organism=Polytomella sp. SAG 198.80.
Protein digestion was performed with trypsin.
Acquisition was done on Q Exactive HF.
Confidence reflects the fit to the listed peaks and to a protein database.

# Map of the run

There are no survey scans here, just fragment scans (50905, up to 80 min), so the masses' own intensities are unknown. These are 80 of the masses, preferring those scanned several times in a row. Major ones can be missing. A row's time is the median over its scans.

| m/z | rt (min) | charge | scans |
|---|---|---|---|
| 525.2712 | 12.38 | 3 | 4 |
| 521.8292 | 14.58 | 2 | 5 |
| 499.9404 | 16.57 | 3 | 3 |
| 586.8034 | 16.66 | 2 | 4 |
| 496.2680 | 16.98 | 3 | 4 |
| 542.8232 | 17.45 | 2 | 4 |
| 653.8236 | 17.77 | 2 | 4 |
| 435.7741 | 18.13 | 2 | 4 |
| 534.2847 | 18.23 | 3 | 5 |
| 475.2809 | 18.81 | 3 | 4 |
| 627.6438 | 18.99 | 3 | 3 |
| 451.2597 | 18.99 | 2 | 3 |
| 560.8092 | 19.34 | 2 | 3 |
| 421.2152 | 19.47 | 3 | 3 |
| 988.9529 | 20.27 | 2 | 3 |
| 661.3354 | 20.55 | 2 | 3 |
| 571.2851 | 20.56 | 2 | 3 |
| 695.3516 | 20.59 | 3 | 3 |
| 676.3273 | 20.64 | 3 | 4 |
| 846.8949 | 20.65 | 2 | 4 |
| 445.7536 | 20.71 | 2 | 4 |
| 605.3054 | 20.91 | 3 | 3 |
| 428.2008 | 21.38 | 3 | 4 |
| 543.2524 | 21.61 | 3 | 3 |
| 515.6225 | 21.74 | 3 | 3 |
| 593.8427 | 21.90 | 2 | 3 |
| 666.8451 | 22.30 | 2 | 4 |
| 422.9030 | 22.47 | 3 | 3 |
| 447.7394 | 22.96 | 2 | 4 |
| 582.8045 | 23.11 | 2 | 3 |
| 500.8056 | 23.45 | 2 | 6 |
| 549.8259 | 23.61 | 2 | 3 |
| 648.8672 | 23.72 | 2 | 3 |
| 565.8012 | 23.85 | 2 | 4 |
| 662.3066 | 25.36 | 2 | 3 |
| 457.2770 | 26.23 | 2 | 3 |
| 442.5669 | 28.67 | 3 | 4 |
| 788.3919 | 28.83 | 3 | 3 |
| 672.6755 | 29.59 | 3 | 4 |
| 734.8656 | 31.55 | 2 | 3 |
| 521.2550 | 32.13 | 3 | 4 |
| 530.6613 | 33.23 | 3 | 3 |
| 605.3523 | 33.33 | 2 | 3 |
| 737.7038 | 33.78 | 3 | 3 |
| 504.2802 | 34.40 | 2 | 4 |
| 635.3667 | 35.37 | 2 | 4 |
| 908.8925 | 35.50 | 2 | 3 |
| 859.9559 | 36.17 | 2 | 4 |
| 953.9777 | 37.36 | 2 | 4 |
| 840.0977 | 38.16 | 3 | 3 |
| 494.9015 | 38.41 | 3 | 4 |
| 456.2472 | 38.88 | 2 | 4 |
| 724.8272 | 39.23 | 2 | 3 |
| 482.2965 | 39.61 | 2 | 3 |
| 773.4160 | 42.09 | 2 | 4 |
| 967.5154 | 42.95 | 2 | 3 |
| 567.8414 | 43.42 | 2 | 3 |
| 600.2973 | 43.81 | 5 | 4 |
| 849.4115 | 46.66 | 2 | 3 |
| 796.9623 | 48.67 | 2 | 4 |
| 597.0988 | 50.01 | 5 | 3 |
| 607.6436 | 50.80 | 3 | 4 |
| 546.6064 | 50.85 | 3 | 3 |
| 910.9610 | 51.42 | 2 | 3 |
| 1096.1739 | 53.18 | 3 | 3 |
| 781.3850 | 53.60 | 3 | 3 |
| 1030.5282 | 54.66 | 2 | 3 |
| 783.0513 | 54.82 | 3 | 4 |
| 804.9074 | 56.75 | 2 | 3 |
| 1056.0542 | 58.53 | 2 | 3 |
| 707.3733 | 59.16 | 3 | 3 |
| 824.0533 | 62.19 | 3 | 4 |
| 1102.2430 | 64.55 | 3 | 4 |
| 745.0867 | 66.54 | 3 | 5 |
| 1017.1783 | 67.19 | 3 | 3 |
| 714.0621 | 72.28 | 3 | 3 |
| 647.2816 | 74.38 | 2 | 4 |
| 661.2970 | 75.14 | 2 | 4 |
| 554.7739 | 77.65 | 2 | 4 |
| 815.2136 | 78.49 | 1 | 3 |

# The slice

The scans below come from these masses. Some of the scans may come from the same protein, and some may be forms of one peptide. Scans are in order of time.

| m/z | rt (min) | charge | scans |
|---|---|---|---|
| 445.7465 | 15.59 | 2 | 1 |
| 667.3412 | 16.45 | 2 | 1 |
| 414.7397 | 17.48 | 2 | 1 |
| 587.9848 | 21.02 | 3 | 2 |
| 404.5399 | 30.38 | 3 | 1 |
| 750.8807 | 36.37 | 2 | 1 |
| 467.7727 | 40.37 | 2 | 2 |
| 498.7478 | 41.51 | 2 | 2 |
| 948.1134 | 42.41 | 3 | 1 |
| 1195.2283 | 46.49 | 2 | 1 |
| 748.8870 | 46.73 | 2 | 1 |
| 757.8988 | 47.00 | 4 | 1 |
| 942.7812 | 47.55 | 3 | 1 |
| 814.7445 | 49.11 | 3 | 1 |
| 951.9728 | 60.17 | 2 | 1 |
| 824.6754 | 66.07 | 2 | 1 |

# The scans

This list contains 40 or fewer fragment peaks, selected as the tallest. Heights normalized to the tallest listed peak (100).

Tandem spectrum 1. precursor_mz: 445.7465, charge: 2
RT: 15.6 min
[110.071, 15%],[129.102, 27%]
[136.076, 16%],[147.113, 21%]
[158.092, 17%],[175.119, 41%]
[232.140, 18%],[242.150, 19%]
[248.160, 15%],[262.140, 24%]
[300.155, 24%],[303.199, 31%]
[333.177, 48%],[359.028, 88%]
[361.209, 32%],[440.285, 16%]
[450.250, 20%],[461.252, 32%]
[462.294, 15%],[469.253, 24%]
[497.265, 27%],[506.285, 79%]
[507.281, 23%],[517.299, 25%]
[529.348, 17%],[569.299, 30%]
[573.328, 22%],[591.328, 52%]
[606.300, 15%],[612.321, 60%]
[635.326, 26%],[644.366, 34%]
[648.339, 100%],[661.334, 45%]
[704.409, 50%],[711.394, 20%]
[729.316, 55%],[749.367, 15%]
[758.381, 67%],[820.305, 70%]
Plausible peptides:
  ADLETLTK, probability 90%
Source protein: phenylalanine--tRNA ligase (PPAR00522_LOCUS5821, A0A7S0YCZ8, Polytomella parva)
Fragment assignments: y1 (147.113), y2 (248.160), y4 (462.294), y5 (591.328), y6 (704.409), b3 (300.155), y1-H2O (129.102), y5-H2O (573.328)

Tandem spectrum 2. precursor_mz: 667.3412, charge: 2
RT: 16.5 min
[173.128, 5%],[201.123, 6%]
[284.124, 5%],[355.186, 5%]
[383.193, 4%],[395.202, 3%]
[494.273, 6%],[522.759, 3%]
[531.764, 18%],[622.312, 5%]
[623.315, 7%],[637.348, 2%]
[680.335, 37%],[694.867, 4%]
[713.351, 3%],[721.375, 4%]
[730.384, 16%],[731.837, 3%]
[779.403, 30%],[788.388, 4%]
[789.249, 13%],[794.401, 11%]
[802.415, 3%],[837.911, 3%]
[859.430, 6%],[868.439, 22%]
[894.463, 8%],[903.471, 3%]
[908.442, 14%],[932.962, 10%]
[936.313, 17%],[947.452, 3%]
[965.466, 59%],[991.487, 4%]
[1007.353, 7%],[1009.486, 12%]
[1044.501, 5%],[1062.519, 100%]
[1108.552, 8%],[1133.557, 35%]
Plausible peptides:
  TVAPGEVGEVGYR, probability 99%
Source protein: phenylalanine--tRNA ligase (PPAR00522_LOCUS5821, A0A7S0YCZ8, Polytomella parva)
Fragment assignments: y3 (395.202), y4 (494.273), y5 (623.315), y6 (680.335), y7 (779.403), y8 (908.442), y9 (965.466), y10 (1062.519), y10 2+ (531.764), y11 (1133.557), b2 (201.123), y9-H2O (947.452), y10-H2O (1044.501), y10-H2O 2+ (522.759), a2 (173.128), int. PGE (284.124), int. PGEV (383.193)

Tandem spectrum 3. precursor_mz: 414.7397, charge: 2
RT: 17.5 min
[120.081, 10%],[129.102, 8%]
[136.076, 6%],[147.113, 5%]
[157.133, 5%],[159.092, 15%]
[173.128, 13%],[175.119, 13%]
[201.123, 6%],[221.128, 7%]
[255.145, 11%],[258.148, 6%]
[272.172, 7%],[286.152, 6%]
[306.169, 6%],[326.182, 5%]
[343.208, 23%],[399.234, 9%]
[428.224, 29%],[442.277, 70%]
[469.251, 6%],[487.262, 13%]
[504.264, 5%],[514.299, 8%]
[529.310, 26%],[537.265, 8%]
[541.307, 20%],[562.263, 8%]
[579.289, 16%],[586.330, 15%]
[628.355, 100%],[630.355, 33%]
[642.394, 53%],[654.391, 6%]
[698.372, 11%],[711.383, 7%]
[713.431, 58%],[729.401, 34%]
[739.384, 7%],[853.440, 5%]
Plausible peptides:
  VTWVAPR, probability 99%
Source protein: PCI domain-containing protein (PPAR00522_LOCUS22308, A0A7S0YXQ5, Polytomella parva)
Fragment assignments: y1 (175.119), y2 (272.172), y3 (343.208), y4 (442.277), y5 (628.355), y6 (729.401), b2 (201.123), y2-NH3 (255.145), y3-NH3 (326.182), y5-NH3 2+ (306.169), a2 (173.128), int. WV (286.152), W immonium (159.092)

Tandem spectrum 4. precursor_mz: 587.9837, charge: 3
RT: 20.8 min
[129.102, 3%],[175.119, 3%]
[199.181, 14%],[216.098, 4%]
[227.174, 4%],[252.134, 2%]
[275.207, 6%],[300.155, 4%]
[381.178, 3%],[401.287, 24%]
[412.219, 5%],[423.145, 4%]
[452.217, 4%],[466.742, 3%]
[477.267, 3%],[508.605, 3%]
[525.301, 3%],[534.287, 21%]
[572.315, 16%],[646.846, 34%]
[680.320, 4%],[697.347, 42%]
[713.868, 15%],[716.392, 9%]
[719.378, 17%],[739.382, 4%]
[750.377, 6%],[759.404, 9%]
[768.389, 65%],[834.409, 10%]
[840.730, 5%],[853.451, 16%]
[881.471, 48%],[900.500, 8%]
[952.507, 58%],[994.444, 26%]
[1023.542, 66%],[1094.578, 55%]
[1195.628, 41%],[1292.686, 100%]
Plausible peptides:
  IINEPTAAAIAYGSDKK, probability 75%
  none of these, probability 25%
Fragment assignments: y2 (275.207), y4 (477.267), y5 (534.287), y6 (697.347), y7 (768.389), y9 (952.507), y10 (1023.542), y11 (1094.578), y12 (1195.628), y13 (1292.686), y13 2+ (646.846), b2 (227.174), b9 (881.471), y1-H2O (129.102), y6-NH3 (680.320), y7-H2O (750.377), a2 (199.181), int. PTAAA (412.219), int. PTAAAI (525.301)

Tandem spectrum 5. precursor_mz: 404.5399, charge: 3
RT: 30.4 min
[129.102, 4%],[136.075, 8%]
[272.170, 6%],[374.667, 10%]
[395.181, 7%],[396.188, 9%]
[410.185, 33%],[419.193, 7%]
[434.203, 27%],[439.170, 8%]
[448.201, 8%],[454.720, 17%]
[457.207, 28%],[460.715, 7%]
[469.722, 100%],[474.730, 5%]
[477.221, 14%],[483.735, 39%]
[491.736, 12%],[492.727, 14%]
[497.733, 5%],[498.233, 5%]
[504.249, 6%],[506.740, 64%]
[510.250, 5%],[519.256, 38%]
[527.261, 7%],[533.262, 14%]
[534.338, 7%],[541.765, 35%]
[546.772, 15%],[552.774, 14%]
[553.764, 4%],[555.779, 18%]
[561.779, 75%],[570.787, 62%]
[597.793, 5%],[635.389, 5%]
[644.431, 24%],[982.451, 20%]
Plausible peptides:
  TTTATREFER, probability 25%
  none of these, probability 75%
Source protein: Uncharacterized protein (PPAR00522_LOCUS7606, A0A7S0UT32, Polytomella parva), if the peptide is right
Fragment assignments: y9 2+ (555.779), b8 2+ (454.720), b9 2+ (519.256), y3-NH3 (434.203), y9-H2O 2+ (546.772), b9-H2O 2+ (510.250)

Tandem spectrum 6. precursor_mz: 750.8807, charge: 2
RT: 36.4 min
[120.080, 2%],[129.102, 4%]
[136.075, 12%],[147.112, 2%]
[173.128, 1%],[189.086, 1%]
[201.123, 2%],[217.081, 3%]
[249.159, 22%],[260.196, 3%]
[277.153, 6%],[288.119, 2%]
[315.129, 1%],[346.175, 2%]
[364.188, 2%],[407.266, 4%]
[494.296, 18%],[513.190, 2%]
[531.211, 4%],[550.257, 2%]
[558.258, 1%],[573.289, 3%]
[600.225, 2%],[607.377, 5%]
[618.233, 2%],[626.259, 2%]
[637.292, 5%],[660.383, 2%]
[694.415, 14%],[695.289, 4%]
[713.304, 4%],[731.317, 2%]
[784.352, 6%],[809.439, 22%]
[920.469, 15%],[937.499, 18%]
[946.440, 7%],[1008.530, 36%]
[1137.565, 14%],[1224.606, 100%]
Plausible peptides:
  YLSEAQDSISFLK, probability 99%
Source protein: PCI domain-containing protein (PPAR00522_LOCUS22308, A0A7S0YXQ5, Polytomella parva)
Fragment assignments: y1 (147.112), y2 (260.196), y3 (407.266), y4 (494.296), y5 (607.377), y6 (694.415), y7 (809.439), y8 (937.499), y9 (1008.530), y10 (1137.565), y11 (1224.606), b2 (277.153), b3 (364.188), y1-H2O (129.102), y8-NH3 (920.469), b3-H2O (346.175), a2 (249.159), int. LS-CO (173.128), int. SE-CO (189.086), int. LS (201.123), int. SE (217.081), int. SEA (288.119), int. AQD (315.129), F immonium (120.080), Y immonium (136.075)

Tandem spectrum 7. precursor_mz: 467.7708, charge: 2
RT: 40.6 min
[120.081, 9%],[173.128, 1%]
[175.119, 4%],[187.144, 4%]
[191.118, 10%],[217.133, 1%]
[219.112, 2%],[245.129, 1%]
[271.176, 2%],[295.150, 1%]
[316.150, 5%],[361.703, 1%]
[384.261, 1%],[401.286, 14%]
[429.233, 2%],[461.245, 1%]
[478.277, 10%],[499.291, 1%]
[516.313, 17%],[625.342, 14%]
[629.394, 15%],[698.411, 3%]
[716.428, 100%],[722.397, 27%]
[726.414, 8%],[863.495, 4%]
Plausible peptides:
  AFSLDLIR, probability 99%
Source protein: PCI domain-containing protein (PPAR00522_LOCUS22308, A0A7S0YXQ5, Polytomella parva)
Fragment assignments: y1 (175.119), y3 (401.286), y4 (516.313), y5 (629.394), y6 (716.428), y7 (863.495), b2 (219.112), y2-NH3 (271.176), y3-NH3 (384.261), y4-NH3 (499.291), y6-H2O (698.411), a2 (191.118), int. SLD (316.150), int. SLDL (429.233), F immonium (120.081)

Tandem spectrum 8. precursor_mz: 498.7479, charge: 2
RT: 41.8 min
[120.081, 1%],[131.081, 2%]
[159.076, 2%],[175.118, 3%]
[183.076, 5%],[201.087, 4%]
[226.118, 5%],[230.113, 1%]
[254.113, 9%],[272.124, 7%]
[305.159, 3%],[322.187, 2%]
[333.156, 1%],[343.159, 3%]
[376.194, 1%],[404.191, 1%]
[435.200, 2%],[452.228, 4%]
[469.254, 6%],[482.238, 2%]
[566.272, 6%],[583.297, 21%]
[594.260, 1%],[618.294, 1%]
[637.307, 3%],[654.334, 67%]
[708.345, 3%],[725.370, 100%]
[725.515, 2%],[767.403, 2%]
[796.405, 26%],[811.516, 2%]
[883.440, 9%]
Plausible peptides: no confident match

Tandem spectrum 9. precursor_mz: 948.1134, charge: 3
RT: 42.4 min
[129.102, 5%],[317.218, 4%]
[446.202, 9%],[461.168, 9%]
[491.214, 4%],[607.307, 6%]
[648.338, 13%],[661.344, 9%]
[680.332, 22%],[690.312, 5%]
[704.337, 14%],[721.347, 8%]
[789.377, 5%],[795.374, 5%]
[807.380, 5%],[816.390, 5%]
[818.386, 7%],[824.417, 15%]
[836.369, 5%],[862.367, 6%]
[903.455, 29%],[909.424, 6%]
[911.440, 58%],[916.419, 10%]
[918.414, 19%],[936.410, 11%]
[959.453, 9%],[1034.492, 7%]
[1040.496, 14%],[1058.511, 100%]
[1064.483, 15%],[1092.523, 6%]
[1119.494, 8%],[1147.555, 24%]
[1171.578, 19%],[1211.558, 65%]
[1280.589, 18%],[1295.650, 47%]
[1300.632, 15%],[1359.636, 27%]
Plausible peptides:
  FKPAYNPYTEPSM(ox)EIFSYSEQLGK, probability 90%
Source protein: phenylalanine--tRNA ligase (PPAR00522_LOCUS5821, A0A7S0YCZ8, Polytomella parva)
Fragment assignments: y3 (317.218), y6 (661.344), y7 (824.417), y8 (911.440), y9 (1058.511), y10 (1171.578), y11 (1300.632), y14 2+ (816.390), b10 (1211.558), b14 2+ (836.369), y1-H2O (129.102), y7-NH3 (807.380), y9-H2O (1040.496), b6-NH3 (704.337), int. PAYN (446.202), int. EPSM(ox) (461.168), int. PYTE (491.214)

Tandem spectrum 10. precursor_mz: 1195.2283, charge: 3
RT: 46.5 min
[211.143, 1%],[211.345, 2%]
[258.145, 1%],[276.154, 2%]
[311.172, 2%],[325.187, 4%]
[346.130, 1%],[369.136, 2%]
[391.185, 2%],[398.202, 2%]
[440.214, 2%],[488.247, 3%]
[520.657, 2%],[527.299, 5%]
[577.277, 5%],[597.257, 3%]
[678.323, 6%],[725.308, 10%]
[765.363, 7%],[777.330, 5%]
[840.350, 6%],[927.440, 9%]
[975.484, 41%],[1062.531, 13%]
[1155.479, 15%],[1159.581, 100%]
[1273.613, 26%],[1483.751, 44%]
Plausible peptides:
  EGEALNEDVESPVNSLATEDPLNPSPLSTSVDEK via the M+1 peak, probability 65%
  EGEALNEDVESPVN(deam)SLATEDPLNPSPLSTSVDEK, probability 25%
  none of these, probability 10%
The extra dalton could be deamidation or an isotope peak.
Source protein: 1,4-alpha-glucan branching enzyme (PPAR00522_LOCUS14959, A0A7S0YKA0, Polytomella parva)
Fragment assignments (best match): y2 (276.154), y3 (391.185), y5 (577.277), y6 (678.323), y7 (765.363), y9 (975.484), y9 2+ (488.247), y10 (1062.531), y11 (1159.581), y12 (1273.613), y14 (1483.751), y2-H2O (258.145), b4-H2O (369.136), b6-NH3 (597.257), b7-H2O (725.308), b8-H2O (840.350), b11-H2O (1155.479), int. PL (211.143), int. PLN (325.187), int. SPVN (398.202)

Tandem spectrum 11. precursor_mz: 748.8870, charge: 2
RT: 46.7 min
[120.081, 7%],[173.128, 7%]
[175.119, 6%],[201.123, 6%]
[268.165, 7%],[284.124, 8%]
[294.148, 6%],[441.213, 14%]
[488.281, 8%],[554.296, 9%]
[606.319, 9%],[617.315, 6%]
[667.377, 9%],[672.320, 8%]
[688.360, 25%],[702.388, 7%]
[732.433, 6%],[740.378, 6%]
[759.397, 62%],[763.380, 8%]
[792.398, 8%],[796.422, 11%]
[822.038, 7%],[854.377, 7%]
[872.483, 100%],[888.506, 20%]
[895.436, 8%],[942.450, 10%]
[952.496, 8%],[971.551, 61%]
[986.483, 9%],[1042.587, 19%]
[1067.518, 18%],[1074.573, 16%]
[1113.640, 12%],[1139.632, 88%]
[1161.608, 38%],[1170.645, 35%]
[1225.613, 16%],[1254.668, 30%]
Plausible peptides:
  TGLSADGVELLFM(ox)K, probability 90%
Source protein: PCI domain-containing protein (PPAR00522_LOCUS22308, A0A7S0YXQ5, Polytomella parva)
Fragment assignments: y2 (294.148), y3 (441.213), y4 (554.296), y5 (667.377), y6 (796.422), y8 (952.496), y11 (1225.613), y10-CH4SO (1074.573), y11-CH4SO (1161.608), p-NH3 2+ (740.378), F immonium (120.081)

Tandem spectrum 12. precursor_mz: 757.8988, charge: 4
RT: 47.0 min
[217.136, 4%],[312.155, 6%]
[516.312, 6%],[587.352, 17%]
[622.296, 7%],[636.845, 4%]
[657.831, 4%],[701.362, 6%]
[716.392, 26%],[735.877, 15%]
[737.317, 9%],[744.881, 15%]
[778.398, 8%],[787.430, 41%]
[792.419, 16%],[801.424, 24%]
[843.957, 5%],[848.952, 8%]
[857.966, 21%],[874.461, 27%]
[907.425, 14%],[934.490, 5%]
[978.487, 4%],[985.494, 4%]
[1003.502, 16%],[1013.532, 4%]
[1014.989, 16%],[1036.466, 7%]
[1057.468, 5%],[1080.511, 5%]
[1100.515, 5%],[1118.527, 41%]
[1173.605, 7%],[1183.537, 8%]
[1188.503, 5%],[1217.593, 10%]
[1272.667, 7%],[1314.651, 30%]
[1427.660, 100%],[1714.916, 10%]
Plausible peptides:
  KPEVSFVKEEVESILPVDESAEAEVIR, probability 99%
Source protein: 1,4-alpha-glucan branching enzyme (PPAR00522_LOCUS14959, A0A7S0YKA0, Polytomella parva)
Fragment assignments: y4 (516.312), y5 (587.352), y6 (716.392), y8 (874.461), y9 (1003.502), y10 (1118.527), y11 (1217.593), y12 (1314.651), y12 2+ (657.831), b7 (787.430), b10 (1173.605), b11 (1272.667), b11 2+ (636.845), b12 2+ (701.362), b13 2+ (744.881), b14 2+ (801.424), b15 (1714.916), b15 2+ (857.966), b18 2+ (1013.532), y9-H2O (985.494), y10-H2O (1100.515), b13-H2O 2+ (735.877), b14-H2O 2+ (792.419), b15-H2O 2+ (848.952), int. PVD (312.155)
Probably co-isolated: IMADSSLKPFFEGIDMSTQR, charge 3, m/z 758.37; its peaks: y5 (622.296), y6 (737.317), y8 (907.425), y9 (1036.466), y10 (1183.537), y12 (1427.660)

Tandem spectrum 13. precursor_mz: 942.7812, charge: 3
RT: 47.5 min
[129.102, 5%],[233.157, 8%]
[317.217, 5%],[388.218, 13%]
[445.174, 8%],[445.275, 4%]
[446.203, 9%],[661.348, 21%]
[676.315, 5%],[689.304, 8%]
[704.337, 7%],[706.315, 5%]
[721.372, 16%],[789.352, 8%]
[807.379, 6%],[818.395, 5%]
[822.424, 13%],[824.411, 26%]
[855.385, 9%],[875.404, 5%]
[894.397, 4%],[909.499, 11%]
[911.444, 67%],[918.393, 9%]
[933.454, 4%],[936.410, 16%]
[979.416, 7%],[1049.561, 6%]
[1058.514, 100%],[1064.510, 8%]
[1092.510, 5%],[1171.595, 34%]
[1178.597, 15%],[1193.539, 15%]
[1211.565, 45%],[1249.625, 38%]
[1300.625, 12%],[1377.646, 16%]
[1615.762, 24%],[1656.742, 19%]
Compared with scan 9, this peptide measures about 16.00 Da lighter. The peaks in common include scan 9's b10, y3, y6, y7, y8, y9, y10 and y11.
Plausible peptides:
  FKPAYNPYTEPSMEIFSYSEQLGK, probability 90%
Source protein: phenylalanine--tRNA ligase (PPAR00522_LOCUS5821, A0A7S0YCZ8, Polytomella parva)
Fragment assignments: y3 (317.217), y4 (445.275), y6 (661.348), y7 (824.411), y8 (911.444), y9 (1058.514), y10 (1171.595), y11 (1300.625), y14 (1615.762), b6 (721.372), b10 (1211.565), y1-H2O (129.102), y7-NH3 (807.379), b6-NH3 (704.337), b9-H2O (1064.510), b12-H2O (1377.646), int. EPSM (445.174), int. PAYN (446.203), int. PAYNPY (706.315)

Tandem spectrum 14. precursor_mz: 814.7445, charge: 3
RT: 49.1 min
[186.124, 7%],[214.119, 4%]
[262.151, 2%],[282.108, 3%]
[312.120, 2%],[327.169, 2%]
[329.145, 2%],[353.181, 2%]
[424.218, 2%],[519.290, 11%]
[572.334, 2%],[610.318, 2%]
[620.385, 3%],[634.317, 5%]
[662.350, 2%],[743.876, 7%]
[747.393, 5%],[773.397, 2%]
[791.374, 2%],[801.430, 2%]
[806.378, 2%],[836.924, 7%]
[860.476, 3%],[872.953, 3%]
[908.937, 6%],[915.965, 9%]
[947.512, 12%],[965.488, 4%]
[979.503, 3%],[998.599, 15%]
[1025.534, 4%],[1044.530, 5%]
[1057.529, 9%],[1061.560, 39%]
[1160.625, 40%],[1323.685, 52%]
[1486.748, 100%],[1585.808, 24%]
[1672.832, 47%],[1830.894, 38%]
Plausible peptides:
  NVDPSVSASVYYVNSLLDKESR, probability 99%
Source protein: PCI domain-containing protein (PPAR00522_LOCUS22308, A0A7S0YXQ5, Polytomella parva)
Fragment assignments: y2 (262.151), y4 (519.290), y5 (634.317), y6 (747.393), y7 (860.476), y8 (947.512), y9 (1061.560), y10 (1160.625), y11 (1323.685), y11 2+ (662.350), y12 (1486.748), y12 2+ (743.876), y13 (1585.808), y14 (1672.832), y14 2+ (836.924), y16 (1830.894), y16 2+ (915.965), y17 2+ (965.488), y19 2+ (1057.529), b2 (214.119), b3 (329.145), y9-NH3 (1044.530), b3-NH3 (312.120), a2 (186.124)

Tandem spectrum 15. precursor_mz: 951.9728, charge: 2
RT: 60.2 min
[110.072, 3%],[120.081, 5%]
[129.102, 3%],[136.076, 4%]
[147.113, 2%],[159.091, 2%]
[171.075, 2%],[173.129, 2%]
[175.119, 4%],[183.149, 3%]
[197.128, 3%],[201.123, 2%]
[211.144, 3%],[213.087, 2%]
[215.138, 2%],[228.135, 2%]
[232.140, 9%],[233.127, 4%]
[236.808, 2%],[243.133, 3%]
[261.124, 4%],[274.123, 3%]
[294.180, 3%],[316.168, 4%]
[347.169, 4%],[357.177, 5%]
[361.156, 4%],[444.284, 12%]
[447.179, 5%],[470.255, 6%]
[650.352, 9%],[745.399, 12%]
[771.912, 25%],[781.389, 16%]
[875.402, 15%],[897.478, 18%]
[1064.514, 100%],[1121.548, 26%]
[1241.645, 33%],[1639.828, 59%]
Plausible peptides: no reliable match

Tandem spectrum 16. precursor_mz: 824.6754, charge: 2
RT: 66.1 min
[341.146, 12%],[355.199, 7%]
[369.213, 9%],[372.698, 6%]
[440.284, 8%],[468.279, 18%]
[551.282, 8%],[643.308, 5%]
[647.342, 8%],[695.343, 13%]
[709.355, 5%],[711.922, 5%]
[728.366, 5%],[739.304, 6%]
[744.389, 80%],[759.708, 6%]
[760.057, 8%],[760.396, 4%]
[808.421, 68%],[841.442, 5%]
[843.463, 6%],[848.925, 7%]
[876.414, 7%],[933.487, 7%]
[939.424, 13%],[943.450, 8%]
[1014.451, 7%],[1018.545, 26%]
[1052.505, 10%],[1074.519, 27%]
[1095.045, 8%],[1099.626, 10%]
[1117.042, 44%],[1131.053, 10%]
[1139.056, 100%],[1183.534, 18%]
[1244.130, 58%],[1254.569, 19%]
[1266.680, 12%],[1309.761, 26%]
Plausible peptides: no reliable match

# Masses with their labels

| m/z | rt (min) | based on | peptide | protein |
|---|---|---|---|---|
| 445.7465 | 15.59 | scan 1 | ADLETLTK | phenylalanine--tRNA ligase (A0A7S0YCZ8) |
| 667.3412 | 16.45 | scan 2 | TVAPGEVGEVGYR | phenylalanine--tRNA ligase (A0A7S0YCZ8) |
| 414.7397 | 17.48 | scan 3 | VTWVAPR | PCI domain-containing protein (A0A7S0YXQ5) |
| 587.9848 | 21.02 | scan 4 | IINEPTAAAIAYGSDKK (uncertain) | - |
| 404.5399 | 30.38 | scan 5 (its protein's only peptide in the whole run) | TTTATREFER (only a guess) | Uncharacterized protein (A0A7S0UT32), if the peptide is right (rests on one peptide) |
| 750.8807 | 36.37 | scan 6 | YLSEAQDSISFLK | PCI domain-containing protein (A0A7S0YXQ5) |
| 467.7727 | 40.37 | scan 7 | AFSLDLIR | PCI domain-containing protein (A0A7S0YXQ5) |
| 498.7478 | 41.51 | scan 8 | no label | - |
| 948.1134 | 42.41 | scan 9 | FKPAYNPYTEPSM(ox)EIFSYSEQLGK | phenylalanine--tRNA ligase (A0A7S0YCZ8) |
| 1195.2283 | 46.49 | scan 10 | EGEALNEDVESPVNSLATEDPLNPSPLSTSVDEK via the M+1 peak (uncertain) | 1,4-alpha-glucan branching enzyme (A0A7S0YKA0) |
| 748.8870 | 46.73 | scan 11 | TGLSADGVELLFM(ox)K | PCI domain-containing protein (A0A7S0YXQ5) |
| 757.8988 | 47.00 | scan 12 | KPEVSFVKEEVESILPVDESAEAEVIR | 1,4-alpha-glucan branching enzyme (A0A7S0YKA0) |
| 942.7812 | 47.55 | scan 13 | FKPAYNPYTEPSMEIFSYSEQLGK | phenylalanine--tRNA ligase (A0A7S0YCZ8) |
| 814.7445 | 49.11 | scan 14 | NVDPSVSASVYYVNSLLDKESR | PCI domain-containing protein (A0A7S0YXQ5) |
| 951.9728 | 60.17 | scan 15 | no label | - |
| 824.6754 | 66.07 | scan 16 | no label | - |

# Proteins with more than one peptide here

- Scans 1, 2, 9 and 13: 3 peptides of phenylalanine--tRNA ligase (PPAR00522_LOCUS5821, A0A7S0YCZ8, Polytomella parva). These scans cover residues 93-105, 151-158 and 402-425 of its 494 residues.
- Scans 3, 6, 7, 11 and 14: 5 peptides of PCI domain-containing protein (PPAR00522_LOCUS22308, A0A7S0YXQ5, Polytomella parva). These scans cover residues 87-99, 155-176, 314-335 and 347-353 of its 397 residues.
- Scans 10 and 12: 2 peptides of 1,4-alpha-glucan branching enzyme (PPAR00522_LOCUS14959, A0A7S0YKA0, Polytomella parva). These scans cover residues 86-146 of its 911 residues.